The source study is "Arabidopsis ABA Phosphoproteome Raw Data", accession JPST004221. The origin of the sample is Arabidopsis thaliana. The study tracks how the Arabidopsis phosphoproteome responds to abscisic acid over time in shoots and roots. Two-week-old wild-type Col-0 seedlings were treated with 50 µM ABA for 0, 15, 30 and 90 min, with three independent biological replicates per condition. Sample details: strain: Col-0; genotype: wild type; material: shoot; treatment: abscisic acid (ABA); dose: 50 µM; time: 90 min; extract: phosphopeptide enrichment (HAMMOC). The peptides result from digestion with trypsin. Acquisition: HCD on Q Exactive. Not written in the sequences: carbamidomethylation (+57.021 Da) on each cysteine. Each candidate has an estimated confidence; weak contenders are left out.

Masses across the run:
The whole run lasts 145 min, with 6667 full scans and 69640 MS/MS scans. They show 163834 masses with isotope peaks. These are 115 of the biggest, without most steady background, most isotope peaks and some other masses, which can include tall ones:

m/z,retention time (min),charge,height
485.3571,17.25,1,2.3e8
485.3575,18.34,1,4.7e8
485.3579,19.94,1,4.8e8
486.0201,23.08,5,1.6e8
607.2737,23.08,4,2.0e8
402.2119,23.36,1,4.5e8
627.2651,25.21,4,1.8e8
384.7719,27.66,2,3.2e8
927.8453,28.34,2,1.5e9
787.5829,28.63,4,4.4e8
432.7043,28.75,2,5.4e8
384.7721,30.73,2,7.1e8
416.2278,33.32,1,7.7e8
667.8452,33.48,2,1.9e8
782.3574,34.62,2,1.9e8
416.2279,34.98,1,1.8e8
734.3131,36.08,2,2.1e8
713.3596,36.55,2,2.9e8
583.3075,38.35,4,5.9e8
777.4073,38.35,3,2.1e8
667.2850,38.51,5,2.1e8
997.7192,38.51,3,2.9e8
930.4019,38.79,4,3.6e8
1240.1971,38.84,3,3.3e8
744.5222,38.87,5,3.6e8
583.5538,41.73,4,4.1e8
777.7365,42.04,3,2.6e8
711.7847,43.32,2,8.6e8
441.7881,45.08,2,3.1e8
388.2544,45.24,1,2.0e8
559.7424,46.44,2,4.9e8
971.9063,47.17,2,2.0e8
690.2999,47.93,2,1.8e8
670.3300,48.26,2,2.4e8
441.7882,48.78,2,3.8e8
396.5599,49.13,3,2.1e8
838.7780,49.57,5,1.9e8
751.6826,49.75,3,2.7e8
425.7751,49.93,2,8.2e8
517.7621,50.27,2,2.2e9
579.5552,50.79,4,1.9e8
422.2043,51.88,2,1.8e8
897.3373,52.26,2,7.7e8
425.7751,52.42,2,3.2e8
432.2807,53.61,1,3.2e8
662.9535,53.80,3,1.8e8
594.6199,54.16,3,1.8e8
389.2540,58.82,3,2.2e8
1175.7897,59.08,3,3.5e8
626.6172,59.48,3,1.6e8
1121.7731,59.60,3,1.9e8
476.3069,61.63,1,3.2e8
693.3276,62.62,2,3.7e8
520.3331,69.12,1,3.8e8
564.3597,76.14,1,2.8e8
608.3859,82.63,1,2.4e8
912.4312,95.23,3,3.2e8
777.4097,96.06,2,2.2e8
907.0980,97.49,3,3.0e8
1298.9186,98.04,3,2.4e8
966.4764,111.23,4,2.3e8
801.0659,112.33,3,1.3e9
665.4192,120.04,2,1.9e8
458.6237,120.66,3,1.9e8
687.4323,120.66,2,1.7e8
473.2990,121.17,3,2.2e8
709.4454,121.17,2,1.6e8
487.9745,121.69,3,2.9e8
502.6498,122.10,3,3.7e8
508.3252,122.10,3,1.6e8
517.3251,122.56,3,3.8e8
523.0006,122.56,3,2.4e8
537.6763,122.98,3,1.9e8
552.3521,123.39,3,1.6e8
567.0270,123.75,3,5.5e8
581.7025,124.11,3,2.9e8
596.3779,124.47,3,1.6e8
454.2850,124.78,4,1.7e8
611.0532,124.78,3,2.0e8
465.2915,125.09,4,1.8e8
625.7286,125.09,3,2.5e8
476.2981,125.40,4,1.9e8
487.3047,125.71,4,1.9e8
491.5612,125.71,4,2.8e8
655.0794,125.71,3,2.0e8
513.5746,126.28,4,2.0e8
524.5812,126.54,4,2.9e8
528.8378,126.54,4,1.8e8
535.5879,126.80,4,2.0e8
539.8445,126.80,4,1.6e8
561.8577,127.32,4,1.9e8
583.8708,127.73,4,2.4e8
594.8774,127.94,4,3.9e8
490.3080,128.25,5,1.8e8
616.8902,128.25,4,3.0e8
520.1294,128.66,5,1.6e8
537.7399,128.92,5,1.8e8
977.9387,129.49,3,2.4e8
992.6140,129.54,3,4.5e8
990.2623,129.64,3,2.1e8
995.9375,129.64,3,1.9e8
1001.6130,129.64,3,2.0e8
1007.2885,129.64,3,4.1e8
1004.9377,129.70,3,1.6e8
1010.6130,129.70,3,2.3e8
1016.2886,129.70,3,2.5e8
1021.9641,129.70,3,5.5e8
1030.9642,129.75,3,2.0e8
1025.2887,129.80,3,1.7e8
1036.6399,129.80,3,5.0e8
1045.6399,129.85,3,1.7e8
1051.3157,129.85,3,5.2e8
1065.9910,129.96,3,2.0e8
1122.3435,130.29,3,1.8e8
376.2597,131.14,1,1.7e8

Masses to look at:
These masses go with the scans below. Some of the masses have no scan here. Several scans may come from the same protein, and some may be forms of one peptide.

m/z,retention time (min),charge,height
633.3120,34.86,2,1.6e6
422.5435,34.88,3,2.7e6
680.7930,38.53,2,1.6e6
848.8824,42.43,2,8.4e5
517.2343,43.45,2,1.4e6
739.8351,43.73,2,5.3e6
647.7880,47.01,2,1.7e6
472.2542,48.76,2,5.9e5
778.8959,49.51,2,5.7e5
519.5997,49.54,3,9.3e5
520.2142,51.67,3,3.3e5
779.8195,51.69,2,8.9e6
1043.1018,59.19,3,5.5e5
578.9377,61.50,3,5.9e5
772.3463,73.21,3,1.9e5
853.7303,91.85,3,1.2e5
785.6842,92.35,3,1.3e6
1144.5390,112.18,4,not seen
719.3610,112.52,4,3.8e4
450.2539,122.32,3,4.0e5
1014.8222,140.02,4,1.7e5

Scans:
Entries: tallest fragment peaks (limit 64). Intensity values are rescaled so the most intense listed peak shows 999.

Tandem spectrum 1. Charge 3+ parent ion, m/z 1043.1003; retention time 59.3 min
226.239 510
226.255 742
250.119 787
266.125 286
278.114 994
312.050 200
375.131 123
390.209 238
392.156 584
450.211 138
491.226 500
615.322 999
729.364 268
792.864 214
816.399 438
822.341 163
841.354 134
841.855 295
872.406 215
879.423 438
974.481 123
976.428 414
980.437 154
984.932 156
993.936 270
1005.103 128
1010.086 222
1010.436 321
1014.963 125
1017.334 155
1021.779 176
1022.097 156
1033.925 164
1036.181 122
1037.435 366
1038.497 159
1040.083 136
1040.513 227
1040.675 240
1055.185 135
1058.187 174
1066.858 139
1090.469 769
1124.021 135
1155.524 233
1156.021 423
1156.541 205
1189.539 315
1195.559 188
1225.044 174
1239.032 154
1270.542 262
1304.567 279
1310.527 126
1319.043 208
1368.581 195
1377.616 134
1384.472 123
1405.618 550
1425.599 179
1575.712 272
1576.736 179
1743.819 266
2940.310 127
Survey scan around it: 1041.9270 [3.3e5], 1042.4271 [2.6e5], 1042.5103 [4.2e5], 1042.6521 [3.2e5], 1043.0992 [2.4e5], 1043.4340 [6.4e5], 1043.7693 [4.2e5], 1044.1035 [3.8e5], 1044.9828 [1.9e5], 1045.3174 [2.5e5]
Peak annotations:
390.209	y3 +SQR
615.322	y5 +PQ
729.364	y6 +N
816.399	y7 +S
976.428	y8 +C
1090.469	y9 +N
1189.539	y10 +V
1304.567	y11 +D
1405.618	y12 +T
1575.712	y14 +GL
1743.819	y16 +PA
872.406	y16^2
1155.524	y21^2
1239.032	y22^2 +S(+79.97)
1319.043	y23^2 +C
1368.581	y24^2 +V
1425.599	y25^2 +N
278.114	b2 +NY
392.156	b3 +N
491.226	b4 +V
1384.472	b11
1310.527	y23-NH3^2
375.131	b3-NH3
250.119	a2
1010.436	p-H3PO4^3
1037.435	p-NH3^3
1156.021	y21^2 M+1
Possible identities:
* NYNVCS(+79.97)PNAHM(+15.99)PAGLTDVNCSNPQSQR (prob. 99%)
From: ADP-ribosyl cyclase/cyclic ADP-ribose hydrolase (RLM3, A0A1P8B919)

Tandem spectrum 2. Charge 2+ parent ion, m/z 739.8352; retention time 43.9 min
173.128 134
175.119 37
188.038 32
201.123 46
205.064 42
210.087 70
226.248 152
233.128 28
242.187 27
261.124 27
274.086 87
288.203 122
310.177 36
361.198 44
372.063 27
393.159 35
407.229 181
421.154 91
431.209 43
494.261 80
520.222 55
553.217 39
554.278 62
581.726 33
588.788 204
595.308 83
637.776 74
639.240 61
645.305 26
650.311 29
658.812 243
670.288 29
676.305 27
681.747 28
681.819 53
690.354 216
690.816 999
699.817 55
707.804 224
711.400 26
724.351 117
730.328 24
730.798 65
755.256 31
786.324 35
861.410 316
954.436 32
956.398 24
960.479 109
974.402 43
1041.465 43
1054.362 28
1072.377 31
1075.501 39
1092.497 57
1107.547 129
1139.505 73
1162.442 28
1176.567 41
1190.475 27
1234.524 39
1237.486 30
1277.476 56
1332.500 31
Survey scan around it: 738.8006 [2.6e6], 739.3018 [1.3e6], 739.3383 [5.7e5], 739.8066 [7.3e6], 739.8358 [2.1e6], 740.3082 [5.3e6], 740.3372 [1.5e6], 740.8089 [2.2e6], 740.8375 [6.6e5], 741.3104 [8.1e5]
Peak annotations:
1237.486	y11
242.187	b2 +KI
711.400	b7
1041.465	b9 +YS(+79.97)
670.288	y6-H3PO4
393.159	y7-H3PO4^2
1139.505	y11-H3PO4
Possible identities:
* KISGPLDYS(+79.97)GSM(+15.99)K (prob. 60%)
* KISGPLDYSGS(+79.97)M(+15.99)K (prob. 20%)
* KIS(+79.97)GPLDYSGSM(+15.99)K (prob. 10%)
From: hypothetical protein (AXX17_At1g73560, A0A178WI32)

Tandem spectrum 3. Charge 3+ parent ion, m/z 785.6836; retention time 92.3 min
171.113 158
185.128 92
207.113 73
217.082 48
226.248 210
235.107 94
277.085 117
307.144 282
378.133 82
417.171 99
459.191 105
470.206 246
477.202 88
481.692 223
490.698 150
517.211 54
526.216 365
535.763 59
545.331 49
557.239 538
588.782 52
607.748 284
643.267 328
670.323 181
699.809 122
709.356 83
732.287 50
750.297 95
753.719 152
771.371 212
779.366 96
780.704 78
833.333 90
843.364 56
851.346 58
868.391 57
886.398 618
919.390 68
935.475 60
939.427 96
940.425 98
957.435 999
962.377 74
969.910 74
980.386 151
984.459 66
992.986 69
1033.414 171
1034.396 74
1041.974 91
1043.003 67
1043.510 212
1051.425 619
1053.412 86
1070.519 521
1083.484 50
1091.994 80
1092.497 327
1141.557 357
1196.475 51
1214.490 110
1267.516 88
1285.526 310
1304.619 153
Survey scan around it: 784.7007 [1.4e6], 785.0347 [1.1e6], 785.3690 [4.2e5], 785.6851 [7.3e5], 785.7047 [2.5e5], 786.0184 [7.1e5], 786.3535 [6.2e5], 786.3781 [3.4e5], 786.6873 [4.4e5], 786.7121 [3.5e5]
Peak annotations:
307.144	y2 +CK
470.206	y3 +Y
557.239	y4 +S
670.323	y5 +I
771.371	y6 +T
886.398	y7 +D
957.435	y8 +A
1070.519	y9 +I
535.763	y9^2
1141.557	y10 +A
1304.619	y11 +Y
277.085	b2 +M(+15.99)E
378.133	b3 +T
477.202	b4 +V
750.297	b7 +GSE
851.346	b8 +T
980.386	b9 +E
1051.425	b10 +A
1214.490	b11 +Y
1285.526	b12 +A
868.391	y7-H2O
939.427	y8-H2O
459.191	b4-H2O
732.287	b7-H2O
833.333	b8-H2O
962.377	b9-H2O
1033.414	b10-H2O
1196.475	b11-H2O
1267.516	b12-H2O
185.128	AI internal
207.113	AY-CO internal
217.082	SE internal
235.107	AY internal
940.425	y8-H2O M+1
Possible identities:
* M(+15.99)ETVGSETEAYAIADTISYCK (prob. 99%)
From: ATP-dependent Clp protease proteolytic subunit-related protein 1, chloroplastic (CLPR1, Q9XJ35)

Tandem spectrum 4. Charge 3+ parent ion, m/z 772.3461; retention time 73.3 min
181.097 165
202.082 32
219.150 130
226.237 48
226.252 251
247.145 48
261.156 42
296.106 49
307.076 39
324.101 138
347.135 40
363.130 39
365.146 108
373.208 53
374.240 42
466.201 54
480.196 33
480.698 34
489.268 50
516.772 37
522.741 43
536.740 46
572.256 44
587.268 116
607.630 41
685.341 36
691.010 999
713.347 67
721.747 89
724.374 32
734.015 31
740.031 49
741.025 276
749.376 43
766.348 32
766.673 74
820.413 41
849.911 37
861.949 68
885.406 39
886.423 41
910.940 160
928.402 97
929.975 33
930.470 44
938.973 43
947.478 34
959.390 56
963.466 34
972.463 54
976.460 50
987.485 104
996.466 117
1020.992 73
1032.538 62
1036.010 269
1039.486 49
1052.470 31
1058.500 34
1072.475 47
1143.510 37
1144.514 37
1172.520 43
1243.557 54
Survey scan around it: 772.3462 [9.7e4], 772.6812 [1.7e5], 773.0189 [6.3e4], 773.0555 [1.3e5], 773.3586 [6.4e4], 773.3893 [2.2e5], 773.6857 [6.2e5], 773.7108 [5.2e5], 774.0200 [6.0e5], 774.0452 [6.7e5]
Peak annotations:
261.156	y2 +NK
374.240	y3 +L
489.268	y4 +D
1172.520	y10
1243.557	y11 +A
996.466	y17^2
324.101	b2 +YC
959.390	b7
480.196	b7^2
1072.475	b8 +L
536.740	b8^2
1143.510	b9 +A
572.256	b9^2
947.478	y17-H3PO4^2
296.106	a2
766.348	p-H2O^3
766.673	p-NH3^3
480.698	b7^2 M+1
1144.514	b9 M+1
Possible identities:
* YCPQHCILASNTS(+79.97)TIDLNK (prob. 45%)
* YCPQHCILASNT(+79.97)STIDLNK (prob. 25%)
* YCPQHCILASNTST(+79.97)IDLNK (prob. 15%)
* YCPQHCILAS(+79.97)NTSTIDLNK (prob. 10%)
From: Peroxisomal fatty acid beta-oxidation multifunctional protein MFP2 (MFP2, Q9ZPI5)

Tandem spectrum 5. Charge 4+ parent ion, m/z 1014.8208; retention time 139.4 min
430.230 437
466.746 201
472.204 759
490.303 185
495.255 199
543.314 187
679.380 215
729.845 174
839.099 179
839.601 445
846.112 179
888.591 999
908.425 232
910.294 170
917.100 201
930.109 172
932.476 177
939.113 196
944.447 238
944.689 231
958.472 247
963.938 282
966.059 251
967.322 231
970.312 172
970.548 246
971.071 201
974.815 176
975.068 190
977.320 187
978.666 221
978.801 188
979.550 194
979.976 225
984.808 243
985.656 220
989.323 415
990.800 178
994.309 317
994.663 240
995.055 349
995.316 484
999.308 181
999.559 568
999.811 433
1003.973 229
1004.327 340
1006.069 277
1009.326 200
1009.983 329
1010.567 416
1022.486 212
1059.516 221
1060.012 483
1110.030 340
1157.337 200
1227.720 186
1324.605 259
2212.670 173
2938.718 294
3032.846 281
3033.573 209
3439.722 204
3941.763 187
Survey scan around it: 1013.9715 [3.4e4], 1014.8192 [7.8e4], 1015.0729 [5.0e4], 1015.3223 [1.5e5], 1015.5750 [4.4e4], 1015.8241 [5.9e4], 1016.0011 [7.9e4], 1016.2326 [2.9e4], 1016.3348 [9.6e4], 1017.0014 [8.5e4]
Peak annotations: none made
Possible identities: no peptide assigned

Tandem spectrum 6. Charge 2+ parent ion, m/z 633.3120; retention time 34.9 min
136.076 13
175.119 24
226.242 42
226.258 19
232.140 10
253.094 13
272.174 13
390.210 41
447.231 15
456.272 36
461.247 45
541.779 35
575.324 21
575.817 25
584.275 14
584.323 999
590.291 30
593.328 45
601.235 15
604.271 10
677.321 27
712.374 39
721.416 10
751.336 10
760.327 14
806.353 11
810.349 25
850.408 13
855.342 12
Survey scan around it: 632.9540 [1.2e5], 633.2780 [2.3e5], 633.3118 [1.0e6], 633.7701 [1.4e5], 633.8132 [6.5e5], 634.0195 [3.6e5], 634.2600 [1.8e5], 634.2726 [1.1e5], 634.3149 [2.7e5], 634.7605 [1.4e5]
Peak annotations:
175.119	y1 +R
232.140	y2 +G
447.231	y4 +SQ
810.349	y7 +PVS(+79.97)
456.272	b3 +IWR
712.374	y7-H3PO4
721.416	b6-H3PO4
272.174	a2
584.323	p-H3PO4^2
Possible identities:
* IWRPVS(+79.97)SQGR (prob. 90%)
From: hypothetical protein (AT9943_LOCUS16656, A0A7G2F2F6)

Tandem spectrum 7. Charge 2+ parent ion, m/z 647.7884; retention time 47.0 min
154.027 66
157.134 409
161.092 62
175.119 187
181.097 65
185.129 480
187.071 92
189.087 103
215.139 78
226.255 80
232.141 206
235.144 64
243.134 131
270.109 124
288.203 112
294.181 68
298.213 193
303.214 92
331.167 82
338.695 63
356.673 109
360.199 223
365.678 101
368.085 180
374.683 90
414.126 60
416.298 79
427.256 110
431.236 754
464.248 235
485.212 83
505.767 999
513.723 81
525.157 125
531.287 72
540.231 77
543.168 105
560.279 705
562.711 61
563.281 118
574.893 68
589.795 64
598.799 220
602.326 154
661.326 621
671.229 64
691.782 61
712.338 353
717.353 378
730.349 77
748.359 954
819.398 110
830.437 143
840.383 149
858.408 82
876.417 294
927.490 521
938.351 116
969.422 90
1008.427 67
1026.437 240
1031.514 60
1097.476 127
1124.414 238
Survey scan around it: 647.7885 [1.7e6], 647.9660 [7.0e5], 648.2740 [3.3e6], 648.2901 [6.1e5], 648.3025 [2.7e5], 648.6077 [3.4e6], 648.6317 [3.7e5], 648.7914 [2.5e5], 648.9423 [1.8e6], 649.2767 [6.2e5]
Peak annotations:
175.119	y1 +R
288.203	y2 +I
531.287	y4 +NE
602.326	y5 +A
717.353	y6 +D
830.437	y7 +I
927.490	y8 +P
464.248	y8^2
187.071	b2 +AD
368.085	b3 +T(+79.97)
505.767	y9-H3PO4^2
563.281	y10-H3PO4^2
270.109	b3-H3PO4
598.799	p-H3PO4^2
Possible identities:
* ADT(+79.97)PIDANEIR (prob. 99%)
From: T4O12.22 (Q9LQR7)

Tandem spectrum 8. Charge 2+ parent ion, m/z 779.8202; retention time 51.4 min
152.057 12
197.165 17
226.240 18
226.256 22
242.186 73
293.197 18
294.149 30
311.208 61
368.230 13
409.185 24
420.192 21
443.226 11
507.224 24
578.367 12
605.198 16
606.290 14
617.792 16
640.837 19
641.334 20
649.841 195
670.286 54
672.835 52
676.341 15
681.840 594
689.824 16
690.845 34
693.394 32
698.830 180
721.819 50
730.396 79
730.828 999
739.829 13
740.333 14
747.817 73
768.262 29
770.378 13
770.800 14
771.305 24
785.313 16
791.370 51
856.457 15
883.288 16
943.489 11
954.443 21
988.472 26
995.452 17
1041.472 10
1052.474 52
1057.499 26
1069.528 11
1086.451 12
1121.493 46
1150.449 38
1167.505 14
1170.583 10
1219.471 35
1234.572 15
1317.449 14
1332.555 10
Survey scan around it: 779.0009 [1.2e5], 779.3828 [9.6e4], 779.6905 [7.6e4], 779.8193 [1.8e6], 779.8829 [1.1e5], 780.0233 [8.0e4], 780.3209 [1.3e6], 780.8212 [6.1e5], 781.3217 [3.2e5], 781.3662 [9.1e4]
Peak annotations:
294.149	y2 +M(+15.99)K
605.198	y5 +SGS(+79.97)
768.262	y6 +Y
883.288	y7 +D
1150.449	y10 +GPL
1317.449	y11 +S(+79.97)
242.186	b2 +KI
409.185	b3 +S(+79.97)
676.341	b6 +GPL
791.370	b7 +D
954.443	b8 +Y
1041.472	b9 +S
420.192	y4-H3PO4
507.224	y5-H3PO4
670.286	y6-H3PO4
785.313	y7-H3PO4
995.452	y9-H3PO4
1052.474	y10-H3PO4
1086.451	y10-CH4SO
1219.471	y11-H3PO4
1332.555	y12-H3PO4
311.208	b3-H3PO4
368.230	b4-H3PO4
578.367	b6-H3PO4
693.394	b7-H3PO4
856.457	b8-H3PO4
943.489	b9-H3PO4
1167.505	b11-H3PO4
730.828	p-H3PO4^2
747.817	p-CH4SO^2
771.305	p-NH3^2
Possible identities:
* KIS(+79.97)GPLDYSGS(+79.97)M(+15.99)K (prob. 98%)
From: hypothetical protein (AXX17_At1g73560, A0A178WI32)

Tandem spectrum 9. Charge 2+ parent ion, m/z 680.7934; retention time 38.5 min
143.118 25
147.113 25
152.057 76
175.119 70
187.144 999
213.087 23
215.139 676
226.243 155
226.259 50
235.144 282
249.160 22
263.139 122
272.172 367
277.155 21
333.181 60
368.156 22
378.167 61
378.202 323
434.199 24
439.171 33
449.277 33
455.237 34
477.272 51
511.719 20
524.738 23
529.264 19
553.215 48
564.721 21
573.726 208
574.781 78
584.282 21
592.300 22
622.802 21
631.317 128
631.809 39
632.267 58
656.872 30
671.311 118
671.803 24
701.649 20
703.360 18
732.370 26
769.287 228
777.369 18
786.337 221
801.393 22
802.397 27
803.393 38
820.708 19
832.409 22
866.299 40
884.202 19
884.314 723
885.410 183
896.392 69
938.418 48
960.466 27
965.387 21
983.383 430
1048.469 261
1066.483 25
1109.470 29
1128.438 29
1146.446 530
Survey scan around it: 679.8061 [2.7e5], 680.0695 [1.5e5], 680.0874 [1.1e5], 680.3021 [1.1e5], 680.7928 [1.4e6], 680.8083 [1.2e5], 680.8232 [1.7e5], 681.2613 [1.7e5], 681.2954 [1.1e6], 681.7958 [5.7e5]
Peak annotations:
175.119	y1 +R
272.172	y2 +P
439.171	y3 +S(+79.97)
553.215	y4 +N
769.287	y6 +SE
884.314	y7 +D
983.383	y8 +V
1146.446	y9 +Y
573.726	y9^2
215.139	b2 +TL
378.202	b3 +Y
477.272	b4 +V
592.300	b5 +D
455.237	y4-H3PO4
584.282	y5-H3PO4
671.311	y6-H3PO4
786.337	y7-H3PO4
866.299	y7-H2O
885.410	y8-H3PO4
1048.469	y9-H3PO4
1128.438	y9-H2O
524.738	y9-H3PO4^2
564.721	y9-H2O^2
187.144	a2
449.277	a4
631.809	p-H3PO4^2
235.144	YV-CO internal
249.160	LY-CO internal
263.139	YV internal
277.155	LY internal
378.167	YVD internal
Possible identities:
* TLYVDSENS(+79.97)PR (prob. 99%)
From: Uncharacterized protein (AXX17_At2g30630, A0A178VRS9)

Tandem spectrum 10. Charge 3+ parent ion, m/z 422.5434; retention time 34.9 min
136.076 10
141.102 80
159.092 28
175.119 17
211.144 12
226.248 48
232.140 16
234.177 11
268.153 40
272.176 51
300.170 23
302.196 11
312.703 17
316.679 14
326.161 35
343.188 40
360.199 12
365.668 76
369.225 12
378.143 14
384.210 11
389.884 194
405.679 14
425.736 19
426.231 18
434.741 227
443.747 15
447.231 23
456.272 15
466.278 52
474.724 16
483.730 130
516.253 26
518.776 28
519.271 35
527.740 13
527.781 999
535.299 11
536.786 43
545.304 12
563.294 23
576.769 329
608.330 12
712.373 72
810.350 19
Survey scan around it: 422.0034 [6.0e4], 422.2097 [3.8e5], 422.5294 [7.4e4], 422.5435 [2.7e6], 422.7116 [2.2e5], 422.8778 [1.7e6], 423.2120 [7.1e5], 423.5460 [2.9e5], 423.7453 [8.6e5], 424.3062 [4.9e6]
The same neutral mass as scan 6, in a different charge state and at about the same time. Shared peaks include that scan's b3, y1, y2, y4 and y7.
Peak annotations:
175.119	y1 +R
232.140	y2 +G
360.199	y3 +Q
447.231	y4 +S
810.350	y7 +PVS(+79.97)
405.679	y7^2
483.730	y8^2 +R
576.769	y9^2 +W
300.170	b2 +IW
456.272	b3 +R
516.253	y5-H3PO4
712.373	y7-H3PO4
434.741	y8-H3PO4^2
474.724	y8-H2O^2
527.781	y9-H3PO4^2
272.176	a2
389.884	p-H3PO4^3
343.188	WR internal
159.092	immonium W
Possible identities:
* IWRPVS(+79.97)SQGR (prob. 95%)
From: hypothetical protein (AT9943_LOCUS16656, A0A7G2F2F6)

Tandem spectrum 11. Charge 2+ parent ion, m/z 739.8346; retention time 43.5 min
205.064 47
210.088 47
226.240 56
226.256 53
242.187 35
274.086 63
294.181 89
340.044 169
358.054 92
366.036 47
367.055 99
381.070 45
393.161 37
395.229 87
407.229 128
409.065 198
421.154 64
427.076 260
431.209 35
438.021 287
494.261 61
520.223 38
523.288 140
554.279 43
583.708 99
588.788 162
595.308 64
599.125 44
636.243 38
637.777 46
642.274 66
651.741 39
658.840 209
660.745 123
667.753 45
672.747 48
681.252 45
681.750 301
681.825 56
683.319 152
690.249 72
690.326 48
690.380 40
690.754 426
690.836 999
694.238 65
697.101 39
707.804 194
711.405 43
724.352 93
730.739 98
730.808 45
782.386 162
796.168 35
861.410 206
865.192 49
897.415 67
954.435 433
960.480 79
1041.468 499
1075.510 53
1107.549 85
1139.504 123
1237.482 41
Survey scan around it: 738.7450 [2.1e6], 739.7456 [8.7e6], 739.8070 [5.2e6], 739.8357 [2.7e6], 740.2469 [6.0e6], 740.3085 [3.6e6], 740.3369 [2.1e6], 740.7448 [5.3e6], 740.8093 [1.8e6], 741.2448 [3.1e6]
Relative to scan 8, the neutral mass is about 79.97 Da lighter. Shared peaks include scan 8's b2 and b9. Shifted by that mass: scan 8's b7 to 711.405, y11 to 1237.482.
Peak annotations:
1237.482	y11
242.187	b2 +KI
711.405	b7
1041.468	b9 +YS(+79.97)
393.161	y7-H3PO4^2
1139.504	y11-H3PO4
690.836	p-H3PO4^2
Possible identities:
* KISGPLDYS(+79.97)GSM(+15.99)K (prob. 55%)
* KISGPLDYSGS(+79.97)M(+15.99)K (prob. 25%)
* KISGPLDY(+79.97)SGSM(+15.99)K (prob. 5%)
* KIS(+79.97)GPLDYSGSM(+15.99)K (prob. 5%)
From: hypothetical protein (AXX17_At1g73560, A0A178WI32)

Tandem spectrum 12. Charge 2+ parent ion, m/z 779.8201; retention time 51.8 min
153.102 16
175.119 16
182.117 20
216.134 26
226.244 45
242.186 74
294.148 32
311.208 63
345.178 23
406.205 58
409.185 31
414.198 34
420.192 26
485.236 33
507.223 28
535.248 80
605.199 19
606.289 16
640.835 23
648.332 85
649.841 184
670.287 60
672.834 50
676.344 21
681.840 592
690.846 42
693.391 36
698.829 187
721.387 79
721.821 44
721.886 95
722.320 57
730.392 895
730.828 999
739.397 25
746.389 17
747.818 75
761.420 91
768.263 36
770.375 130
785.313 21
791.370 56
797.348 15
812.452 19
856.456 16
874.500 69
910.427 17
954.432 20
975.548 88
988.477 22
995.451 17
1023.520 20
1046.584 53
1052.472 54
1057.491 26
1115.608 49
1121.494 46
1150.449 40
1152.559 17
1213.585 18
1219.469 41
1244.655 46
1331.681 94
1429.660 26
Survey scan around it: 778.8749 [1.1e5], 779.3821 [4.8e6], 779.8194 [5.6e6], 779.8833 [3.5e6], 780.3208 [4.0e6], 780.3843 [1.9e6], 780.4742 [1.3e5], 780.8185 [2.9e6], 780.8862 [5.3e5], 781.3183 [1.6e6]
The same precursor as scan 8 and at about the same time. Recurring here: that scan's b3, b6, b7, b8, y2, y5, y6 and y10.
Peak annotations:
294.148	y2 +M(+15.99)K
605.199	y5 +SGS(+79.97)
768.263	y6 +Y
1150.449	y10
242.186	b2 +KI
409.185	b3 +S(+79.97)
676.344	b6 +GPL
791.370	b7 +D
954.432	b8 +Y
420.192	y4-H3PO4
507.223	y5-H3PO4
670.287	y6-H3PO4
785.313	y7-H3PO4
995.451	y9-H3PO4
1052.472	y10-H3PO4
1219.469	y11-H3PO4
311.208	b3-H3PO4
693.391	b7-H3PO4
856.456	b8-H3PO4
730.828	p-H3PO4^2
747.818	p-CH4SO^2
Possible identities:
* KIS(+79.97)GPLDYSGS(+79.97)M(+15.99)K (prob. 75%)
* KIS(+79.97)GPLDYS(+79.97)GSM(+15.99)K (prob. 25%)
From: hypothetical protein (AXX17_At1g73560, A0A178WI32)

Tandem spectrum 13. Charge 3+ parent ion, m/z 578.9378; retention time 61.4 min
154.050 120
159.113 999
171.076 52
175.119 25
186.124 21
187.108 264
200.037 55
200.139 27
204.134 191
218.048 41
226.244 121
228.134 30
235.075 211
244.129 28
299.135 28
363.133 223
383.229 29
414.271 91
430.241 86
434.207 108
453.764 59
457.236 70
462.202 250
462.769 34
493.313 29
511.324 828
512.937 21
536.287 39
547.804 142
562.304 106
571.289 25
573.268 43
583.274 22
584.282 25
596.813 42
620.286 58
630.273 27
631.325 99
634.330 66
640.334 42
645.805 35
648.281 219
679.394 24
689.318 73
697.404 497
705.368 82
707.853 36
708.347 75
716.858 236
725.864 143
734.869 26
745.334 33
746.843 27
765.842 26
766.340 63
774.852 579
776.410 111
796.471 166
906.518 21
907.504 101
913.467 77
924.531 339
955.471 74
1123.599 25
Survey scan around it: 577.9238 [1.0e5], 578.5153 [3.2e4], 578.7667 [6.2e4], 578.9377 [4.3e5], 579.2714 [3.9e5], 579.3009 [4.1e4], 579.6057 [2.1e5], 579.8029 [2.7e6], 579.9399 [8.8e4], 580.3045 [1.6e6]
Peak annotations:
175.119	y1 +R
430.241	y4 +PGT
634.330	y6 +GF
705.368	y7 +A
776.410	y8 +A
913.467	y9 +H
457.236	y9^2
1123.599	y11 +PL
562.304	y11^2
645.805	y12^2 +S(+79.97)
689.318	y13^2 +S
774.852	y15^2 +GN
187.108	b2 +SV
244.129	b3 +G
596.813	y12-H3PO4^2
640.334	y13-H3PO4^2
725.864	y15-H3PO4^2
765.842	y15-H2O^2
766.340	y15-NH3^2
159.113	a2
Possible identities:
* SVGNSS(+79.97)PLHAAGFPGTR (prob. 99%)
From: Uncharacterized protein (AXX17_At2g30630, A0A178VRS9)

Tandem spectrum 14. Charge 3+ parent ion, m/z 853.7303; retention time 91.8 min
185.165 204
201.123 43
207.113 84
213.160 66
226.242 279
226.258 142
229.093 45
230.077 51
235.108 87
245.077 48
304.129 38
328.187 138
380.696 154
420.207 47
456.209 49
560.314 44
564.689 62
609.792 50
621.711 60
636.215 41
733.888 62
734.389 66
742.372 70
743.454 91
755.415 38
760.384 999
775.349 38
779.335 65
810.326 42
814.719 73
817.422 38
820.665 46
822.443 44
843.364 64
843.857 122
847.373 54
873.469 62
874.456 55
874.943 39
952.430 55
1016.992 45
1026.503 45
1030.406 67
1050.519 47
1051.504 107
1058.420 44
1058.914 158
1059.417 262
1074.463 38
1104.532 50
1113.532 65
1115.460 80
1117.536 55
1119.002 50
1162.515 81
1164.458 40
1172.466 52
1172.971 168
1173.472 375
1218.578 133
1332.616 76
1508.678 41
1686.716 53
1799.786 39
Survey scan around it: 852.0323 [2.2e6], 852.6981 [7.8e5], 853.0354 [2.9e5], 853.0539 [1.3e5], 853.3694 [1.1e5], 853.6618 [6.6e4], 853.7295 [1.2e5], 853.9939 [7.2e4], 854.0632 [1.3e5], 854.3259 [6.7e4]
Peak annotations:
420.207	y4
760.384	y8
380.696	y8^2
873.469	y9 +I
1117.536	y11 +DE
1508.678	y14 +FDE
230.077	b2 +N(+0.98)N
952.430	b9
1051.504	b10 +V
779.335	b14^2
1686.716	b15 +E
843.857	b15^2
1799.786	b16 +I
742.372	y8-H2O
1119.002	b21-H2O^2
456.209	PSGVD internal
Possible identities:
* N(+0.98)NAGFPHNVVFDEDEIPSGVDASK (prob. 45%)
* NN(+0.98)AGFPHNVVFDEDEIPSGVDASK (prob. 35%)
* NNAGFPHN(+0.98)VVFDEDEIPSGVDASK (prob. 10%)
From: Plastocyanin minor isoform, chloroplastic (PETE, P11490)

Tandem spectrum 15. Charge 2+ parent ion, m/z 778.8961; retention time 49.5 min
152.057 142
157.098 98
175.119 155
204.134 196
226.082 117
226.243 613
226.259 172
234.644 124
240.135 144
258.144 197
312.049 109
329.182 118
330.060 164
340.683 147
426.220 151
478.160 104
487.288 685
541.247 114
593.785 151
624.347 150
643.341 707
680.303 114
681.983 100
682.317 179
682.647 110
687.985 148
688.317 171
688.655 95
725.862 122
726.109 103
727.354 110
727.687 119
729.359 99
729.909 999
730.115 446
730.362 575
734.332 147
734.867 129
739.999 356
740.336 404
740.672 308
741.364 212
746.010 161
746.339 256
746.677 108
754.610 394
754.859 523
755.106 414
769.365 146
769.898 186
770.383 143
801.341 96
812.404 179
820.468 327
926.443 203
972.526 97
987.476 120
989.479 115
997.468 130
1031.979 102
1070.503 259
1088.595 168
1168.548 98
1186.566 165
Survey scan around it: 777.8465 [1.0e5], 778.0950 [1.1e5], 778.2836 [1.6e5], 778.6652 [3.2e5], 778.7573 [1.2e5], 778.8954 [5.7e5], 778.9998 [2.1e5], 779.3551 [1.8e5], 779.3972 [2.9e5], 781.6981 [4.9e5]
Peak annotations:
204.134	y2 +GK
487.288	y5 +PSV
624.347	y6 +H
820.468	y8 +PV
1186.566	y11 +AQS(+79.97)
593.785	y11^2
258.144	b3 +LGS
1070.503	b10
1088.595	y11-H3PO4
1168.548	y11-H2O
240.135	b3-H2O
972.526	b10-H3PO4
729.909	p-H3PO4^2
769.898	p-H2O^2
770.383	p-NH3^2
329.182	GSIA internal
Possible identities:
* LGSIAQS(+79.97)PVHPSVGK (prob. 99%)
From: Uncharacterized protein (AXX17_At2g30630, A0A178VRS9)

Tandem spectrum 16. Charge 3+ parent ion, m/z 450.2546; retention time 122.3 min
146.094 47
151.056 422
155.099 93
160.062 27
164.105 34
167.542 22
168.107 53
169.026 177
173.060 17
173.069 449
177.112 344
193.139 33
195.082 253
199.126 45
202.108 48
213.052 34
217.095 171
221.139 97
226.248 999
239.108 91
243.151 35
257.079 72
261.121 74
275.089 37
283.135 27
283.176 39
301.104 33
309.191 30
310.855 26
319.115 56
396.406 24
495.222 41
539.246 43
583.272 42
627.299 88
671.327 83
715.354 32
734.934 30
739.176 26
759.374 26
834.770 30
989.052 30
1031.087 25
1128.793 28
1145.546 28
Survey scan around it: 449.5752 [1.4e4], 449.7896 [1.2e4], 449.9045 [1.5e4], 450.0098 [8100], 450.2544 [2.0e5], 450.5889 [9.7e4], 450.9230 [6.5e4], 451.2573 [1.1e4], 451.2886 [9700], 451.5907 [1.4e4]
Peak annotations: none made
Possible identities: none found

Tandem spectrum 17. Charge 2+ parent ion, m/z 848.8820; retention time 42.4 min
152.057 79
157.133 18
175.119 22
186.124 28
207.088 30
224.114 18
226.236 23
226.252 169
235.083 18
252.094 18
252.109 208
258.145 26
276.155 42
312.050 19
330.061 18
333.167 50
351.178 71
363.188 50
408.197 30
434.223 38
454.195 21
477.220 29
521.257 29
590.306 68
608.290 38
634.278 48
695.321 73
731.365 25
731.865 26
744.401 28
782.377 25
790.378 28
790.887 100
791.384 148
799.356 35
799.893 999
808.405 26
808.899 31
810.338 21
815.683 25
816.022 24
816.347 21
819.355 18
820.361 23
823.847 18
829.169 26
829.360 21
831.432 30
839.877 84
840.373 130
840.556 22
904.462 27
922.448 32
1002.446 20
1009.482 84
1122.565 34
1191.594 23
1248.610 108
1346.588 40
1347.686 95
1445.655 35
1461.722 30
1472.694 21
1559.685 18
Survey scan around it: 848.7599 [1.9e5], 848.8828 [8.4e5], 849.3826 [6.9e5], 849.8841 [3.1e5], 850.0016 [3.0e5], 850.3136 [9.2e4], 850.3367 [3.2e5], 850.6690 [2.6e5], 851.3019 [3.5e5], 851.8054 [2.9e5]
Peak annotations:
276.155	y2 +EK
363.188	y3 +S
434.223	y4 +A
521.257	y5 +S
608.290	y6 +S
695.321	y7 +S
808.405	y8 +I
922.448	y9 +N
1009.482	y10 +S
1122.565	y11 +I
1346.588	y13 +GS(+79.97)
1445.655	y14 +V
1559.685	y15 +N
252.109	b2 +HN
351.178	b3 +V
408.197	b4 +G
1002.446	b9
258.145	y2-H2O
1191.594	y12-H3PO4
1248.610	y13-H3PO4
1347.686	y14-H3PO4
1461.722	y15-H3PO4
731.365	y15-H3PO4^2
235.083	b2-NH3
333.167	b3-H2O
477.220	b5-H3PO4
590.306	b6-H3PO4
791.384	b8-H3PO4
904.462	b9-H3PO4
224.114	a2
799.893	p-H3PO4^2
839.877	p-H2O^2
840.373	p-NH3^2
731.865	y15-H3PO4^2 M+1
Possible identities:
* HNVGS(+79.97)ISNISSSASEK (prob. 99%)
From: Thioredoxin-like 2-1, chloroplastic (At4g26160, Q8LEK4)

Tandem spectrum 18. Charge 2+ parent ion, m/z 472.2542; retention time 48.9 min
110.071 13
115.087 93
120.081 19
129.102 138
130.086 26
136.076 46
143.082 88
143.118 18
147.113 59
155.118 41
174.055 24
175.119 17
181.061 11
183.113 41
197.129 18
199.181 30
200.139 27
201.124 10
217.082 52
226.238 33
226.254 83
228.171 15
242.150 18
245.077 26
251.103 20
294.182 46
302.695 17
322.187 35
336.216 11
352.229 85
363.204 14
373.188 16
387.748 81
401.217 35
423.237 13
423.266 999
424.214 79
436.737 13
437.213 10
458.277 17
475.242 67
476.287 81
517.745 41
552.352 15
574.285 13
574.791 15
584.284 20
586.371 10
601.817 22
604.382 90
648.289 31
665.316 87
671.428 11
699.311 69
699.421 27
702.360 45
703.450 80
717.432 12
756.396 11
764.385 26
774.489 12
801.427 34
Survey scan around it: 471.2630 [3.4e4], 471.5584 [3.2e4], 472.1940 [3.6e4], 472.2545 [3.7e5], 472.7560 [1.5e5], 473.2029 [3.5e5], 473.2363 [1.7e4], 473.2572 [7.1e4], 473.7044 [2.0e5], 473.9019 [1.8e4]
Peak annotations:
147.113	y1 +K
294.182	y2 +F
702.360	y5 +KLS(+79.97)
801.427	y6 +V
401.217	y6^2
436.737	y7^2 +A
143.082	b2 +AA
242.150	b3 +V
129.102	y1-H2O
130.086	y1-NH3
363.204	y3-H3PO4
476.287	y4-H3PO4
604.382	y5-H3PO4
302.695	y5-H3PO4^2
703.450	y6-H3PO4
774.489	y7-H3PO4
387.748	y7-H3PO4^2
552.352	b6-H3PO4
699.421	b7-H3PO4
115.087	a2
423.266	p-H3PO4^2
228.171	VK internal
120.081	immonium F
Possible identities:
* AAVKLS(+79.97)FK (prob. 99%)
From: CW14 (At1g59650, A0A178W611)

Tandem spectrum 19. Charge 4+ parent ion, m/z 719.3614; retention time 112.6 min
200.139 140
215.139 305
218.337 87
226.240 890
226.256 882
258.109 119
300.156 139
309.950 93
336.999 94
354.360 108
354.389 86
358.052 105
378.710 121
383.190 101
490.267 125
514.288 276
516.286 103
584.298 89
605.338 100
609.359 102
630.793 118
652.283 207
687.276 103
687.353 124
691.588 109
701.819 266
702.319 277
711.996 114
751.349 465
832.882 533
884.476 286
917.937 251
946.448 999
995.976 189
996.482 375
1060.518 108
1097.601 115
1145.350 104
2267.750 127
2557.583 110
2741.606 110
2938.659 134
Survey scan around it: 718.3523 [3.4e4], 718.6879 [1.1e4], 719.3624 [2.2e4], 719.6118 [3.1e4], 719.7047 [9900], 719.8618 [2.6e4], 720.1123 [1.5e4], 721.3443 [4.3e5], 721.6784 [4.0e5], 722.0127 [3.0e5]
Peak annotations:
652.283	y12^2
701.819	y13^2 +V
751.349	y14^2 +V
832.882	y15^2 +Y
917.937	y17^2 +GI
946.448	y18^2 +G
995.976	y19^2 +V
215.139	b2 +TI
514.288	b5 +LDA
884.476	b8 +IEQ
609.359	b6-H2O
258.109	EQ internal
300.156	LDA internal
702.319	y13^2 M+1
996.482	y19^2 M+1
Possible identities:
* TILDAIEQVGGIYVVTADHGNAEDM(+15.99)VK (prob. 90%)
From: Probable 2,3-bisphosphoglycerate-independent phosphoglycerate mutase 2 (PGM2, Q9M9K1)

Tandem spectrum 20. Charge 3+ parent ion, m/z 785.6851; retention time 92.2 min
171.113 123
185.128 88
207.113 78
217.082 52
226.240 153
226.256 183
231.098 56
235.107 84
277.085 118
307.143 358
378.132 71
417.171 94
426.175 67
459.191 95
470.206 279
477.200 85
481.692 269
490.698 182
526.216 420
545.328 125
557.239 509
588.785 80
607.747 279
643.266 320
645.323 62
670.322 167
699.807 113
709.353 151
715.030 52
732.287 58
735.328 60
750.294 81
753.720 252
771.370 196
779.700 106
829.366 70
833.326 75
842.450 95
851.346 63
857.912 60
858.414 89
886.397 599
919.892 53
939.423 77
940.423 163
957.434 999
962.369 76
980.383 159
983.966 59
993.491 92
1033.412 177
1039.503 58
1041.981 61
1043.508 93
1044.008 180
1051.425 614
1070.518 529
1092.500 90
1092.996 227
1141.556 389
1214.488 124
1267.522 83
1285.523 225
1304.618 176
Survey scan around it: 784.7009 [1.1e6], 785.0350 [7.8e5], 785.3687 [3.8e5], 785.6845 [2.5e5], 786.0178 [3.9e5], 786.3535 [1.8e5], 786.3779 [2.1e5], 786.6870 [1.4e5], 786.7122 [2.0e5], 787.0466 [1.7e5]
Same precursor as scan 3 and at about the same time. Recurring here: scan 3's y4, y5, y6, y7, y8, y9, y10 and y11.
Peak annotations:
307.143	y2 +CK
470.206	y3 +Y
557.239	y4 +S
670.322	y5 +I
771.370	y6 +T
886.397	y7 +D
957.434	y8 +A
1070.518	y9 +I
1141.556	y10 +A
1304.618	y11 +Y
277.085	b2 +M(+15.99)E
378.132	b3 +T
477.200	b4 +V
750.294	b7 +GSE
851.346	b8 +T
980.383	b9 +E
1051.425	b10 +A
1214.488	b11 +Y
1285.523	b12 +A
939.423	y8-H2O
459.191	b4-H2O
732.287	b7-H2O
962.369	b9-H2O
1033.412	b10-H2O
1267.522	b12-H2O
185.128	AI internal
207.113	AY-CO internal
217.082	SE internal
231.098	ET internal
235.107	AY internal
Possible identities:
* M(+15.99)ETVGSETEAYAIADTISYCK (prob. 99%)
From: ATP-dependent Clp protease proteolytic subunit-related protein 1, chloroplastic (CLPR1, Q9XJ35)

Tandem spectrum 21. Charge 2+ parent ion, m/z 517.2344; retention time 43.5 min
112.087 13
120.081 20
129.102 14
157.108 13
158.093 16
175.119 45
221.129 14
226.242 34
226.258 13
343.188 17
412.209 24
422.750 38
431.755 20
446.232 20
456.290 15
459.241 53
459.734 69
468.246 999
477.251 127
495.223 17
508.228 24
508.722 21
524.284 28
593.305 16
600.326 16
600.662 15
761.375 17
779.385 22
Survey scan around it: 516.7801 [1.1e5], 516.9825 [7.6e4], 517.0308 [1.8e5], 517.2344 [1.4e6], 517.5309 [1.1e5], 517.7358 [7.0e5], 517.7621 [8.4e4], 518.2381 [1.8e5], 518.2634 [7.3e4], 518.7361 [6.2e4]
Peak annotations:
175.119	y1 +R
524.284	y4 +FTT
343.188	b2 +RW
157.108	y1-H2O
158.093	y1-NH3
593.305	y5-H3PO4
779.385	y6-H3PO4
412.209	b3-H3PO4
761.375	b6-H3PO4
468.246	p-H3PO4^2
508.228	p-H2O^2
508.722	p-NH3^2
112.087	immonium R-NH3
120.081	immonium F
Possible identities:
* RWS(+79.97)FTTR (prob. 98%)
From: Protein IQ-DOMAIN 23 (IQD23, Q9FIT1)

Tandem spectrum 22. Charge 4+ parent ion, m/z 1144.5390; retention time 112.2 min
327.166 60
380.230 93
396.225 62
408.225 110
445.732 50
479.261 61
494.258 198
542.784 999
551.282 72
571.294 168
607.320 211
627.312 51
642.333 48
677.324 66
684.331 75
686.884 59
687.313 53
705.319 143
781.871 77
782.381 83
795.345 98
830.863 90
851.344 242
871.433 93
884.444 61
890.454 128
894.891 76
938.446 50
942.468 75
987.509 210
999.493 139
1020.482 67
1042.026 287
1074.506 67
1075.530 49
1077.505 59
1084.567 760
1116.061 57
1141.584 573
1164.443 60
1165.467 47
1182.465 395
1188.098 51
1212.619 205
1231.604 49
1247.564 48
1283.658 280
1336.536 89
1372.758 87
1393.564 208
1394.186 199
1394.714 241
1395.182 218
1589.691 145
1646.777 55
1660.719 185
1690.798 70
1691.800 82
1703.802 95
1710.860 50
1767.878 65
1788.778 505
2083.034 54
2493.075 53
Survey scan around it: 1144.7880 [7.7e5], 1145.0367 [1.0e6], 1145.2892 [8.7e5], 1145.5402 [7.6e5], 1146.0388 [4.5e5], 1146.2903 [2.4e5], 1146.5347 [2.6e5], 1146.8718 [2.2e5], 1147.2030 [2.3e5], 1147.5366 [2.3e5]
Peak annotations: none made
Possible identities: not identified

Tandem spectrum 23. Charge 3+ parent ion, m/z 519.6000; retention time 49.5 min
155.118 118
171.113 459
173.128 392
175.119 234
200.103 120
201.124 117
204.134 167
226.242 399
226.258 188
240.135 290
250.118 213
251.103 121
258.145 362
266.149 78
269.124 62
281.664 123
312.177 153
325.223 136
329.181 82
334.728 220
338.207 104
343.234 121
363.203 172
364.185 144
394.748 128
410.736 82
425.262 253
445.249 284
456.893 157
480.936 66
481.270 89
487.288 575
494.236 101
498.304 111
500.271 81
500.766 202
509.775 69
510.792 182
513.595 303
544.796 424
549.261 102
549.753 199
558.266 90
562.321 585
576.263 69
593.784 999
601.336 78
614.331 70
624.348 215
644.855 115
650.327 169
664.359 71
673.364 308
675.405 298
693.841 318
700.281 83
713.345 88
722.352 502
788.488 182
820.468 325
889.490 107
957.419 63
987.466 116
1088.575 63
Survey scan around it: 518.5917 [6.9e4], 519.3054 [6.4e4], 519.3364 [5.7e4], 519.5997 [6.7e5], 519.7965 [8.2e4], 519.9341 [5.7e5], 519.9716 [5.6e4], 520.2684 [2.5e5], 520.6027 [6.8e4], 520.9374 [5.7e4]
The same neutral mass as scan 15, in a different charge state and at about the same time. Recurring here: that scan's b3, y2, y5, y6, y8 and y11^2.
Peak annotations:
204.134	y2 +GK
487.288	y5 +PSV
624.348	y6 +H
820.468	y8 +PV
410.736	y8^2
987.466	y9 +S(+79.97)
494.236	y9^2
558.266	y10^2 +Q
593.784	y11^2 +A
650.327	y12^2 +I
693.841	y13^2 +S
722.352	y14^2 +G
171.113	b2 +LG
258.145	b3 +S
889.490	y9-H3PO4
445.249	y9-H3PO4^2
549.261	y10-H2O^2
549.753	y10-NH3^2
1088.575	y11-H3PO4
544.796	y11-H3PO4^2
601.336	y12-H3PO4^2
644.855	y13-H3PO4^2
673.364	y14-H3PO4^2
713.345	y14-H2O^2
240.135	b3-H2O
513.595	p-H2O^3
173.128	SI-CO internal
200.103	AQ internal
201.124	SI internal
329.181	GSIA internal
Possible identities:
* LGSIAQS(+79.97)PVHPSVGK (prob. 99%)
From: Uncharacterized protein (AXX17_At2g30630, A0A178VRS9)

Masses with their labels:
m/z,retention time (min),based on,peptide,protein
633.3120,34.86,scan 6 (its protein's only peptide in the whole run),IWRPVS(+79.97)SQGR,hypothetical protein (A0A7G2F2F6) (rests on one peptide)
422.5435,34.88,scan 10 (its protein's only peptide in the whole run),IWRPVS(+79.97)SQGR,hypothetical protein (A0A7G2F2F6) (rests on one peptide)
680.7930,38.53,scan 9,TLYVDSENS(+79.97)PR,Uncharacterized protein (A0A178VRS9)
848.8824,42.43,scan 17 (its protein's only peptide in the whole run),HNVGS(+79.97)ISNISSSASEK,At4g26160 (rests on one peptide)
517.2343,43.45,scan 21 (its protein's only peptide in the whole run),RWS(+79.97)FTTR,IQD23 (rests on one peptide)
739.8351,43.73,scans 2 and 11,KISGPLDYS(+79.97)GSM(+15.99)K (site uncertain),hypothetical protein (A0A178WI32)
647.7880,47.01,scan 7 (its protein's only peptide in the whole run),ADT(+79.97)PIDANEIR,T4O12.22 (Q9LQR7) (rests on one peptide)
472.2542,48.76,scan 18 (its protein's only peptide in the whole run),AAVKLS(+79.97)FK,CW14 (A0A178W611) (rests on one peptide)
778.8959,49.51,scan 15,LGSIAQS(+79.97)PVHPSVGK,Uncharacterized protein (A0A178VRS9)
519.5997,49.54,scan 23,LGSIAQS(+79.97)PVHPSVGK,Uncharacterized protein (A0A178VRS9)
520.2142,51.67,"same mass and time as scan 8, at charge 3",KIS(+79.97)GPLDYSGS(+79.97)M(+15.99)K,hypothetical protein (A0A178WI32)
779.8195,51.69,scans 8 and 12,KIS(+79.97)GPLDYSGS(+79.97)M(+15.99)K,hypothetical protein (A0A178WI32)
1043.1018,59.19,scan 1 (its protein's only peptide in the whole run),NYNVCS(+79.97)PNAHM(+15.99)PAGLTDVNCSNPQSQR,RLM3 (rests on one peptide)
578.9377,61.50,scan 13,SVGNSS(+79.97)PLHAAGFPGTR,Uncharacterized protein (A0A178VRS9)
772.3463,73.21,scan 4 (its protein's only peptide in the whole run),YCPQHCILASNTS(+79.97)TIDLNK (site uncertain),MFP2 (rests on one peptide)
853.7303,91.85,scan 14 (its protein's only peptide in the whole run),N(+0.98)NAGFPHNVVFDEDEIPSGVDASK (site uncertain),PETE (rests on one peptide)
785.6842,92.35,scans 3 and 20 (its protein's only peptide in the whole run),M(+15.99)ETVGSETEAYAIADTISYCK,CLPR1 (rests on one peptide)
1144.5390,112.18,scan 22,not assigned,-
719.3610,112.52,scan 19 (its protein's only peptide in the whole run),TILDAIEQVGGIYVVTADHGNAEDM(+15.99)VK,PGM2 (rests on one peptide)
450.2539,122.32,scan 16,not assigned,-
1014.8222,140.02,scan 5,not assigned,-

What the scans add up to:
- Scans 9, 13, 15 and 23: 3 peptides of Uncharacterized protein (AXX17_At2g30630, A0A178VRS9). These scans cover residues 263-277, 310-326 and 369-379 of its 523 residues.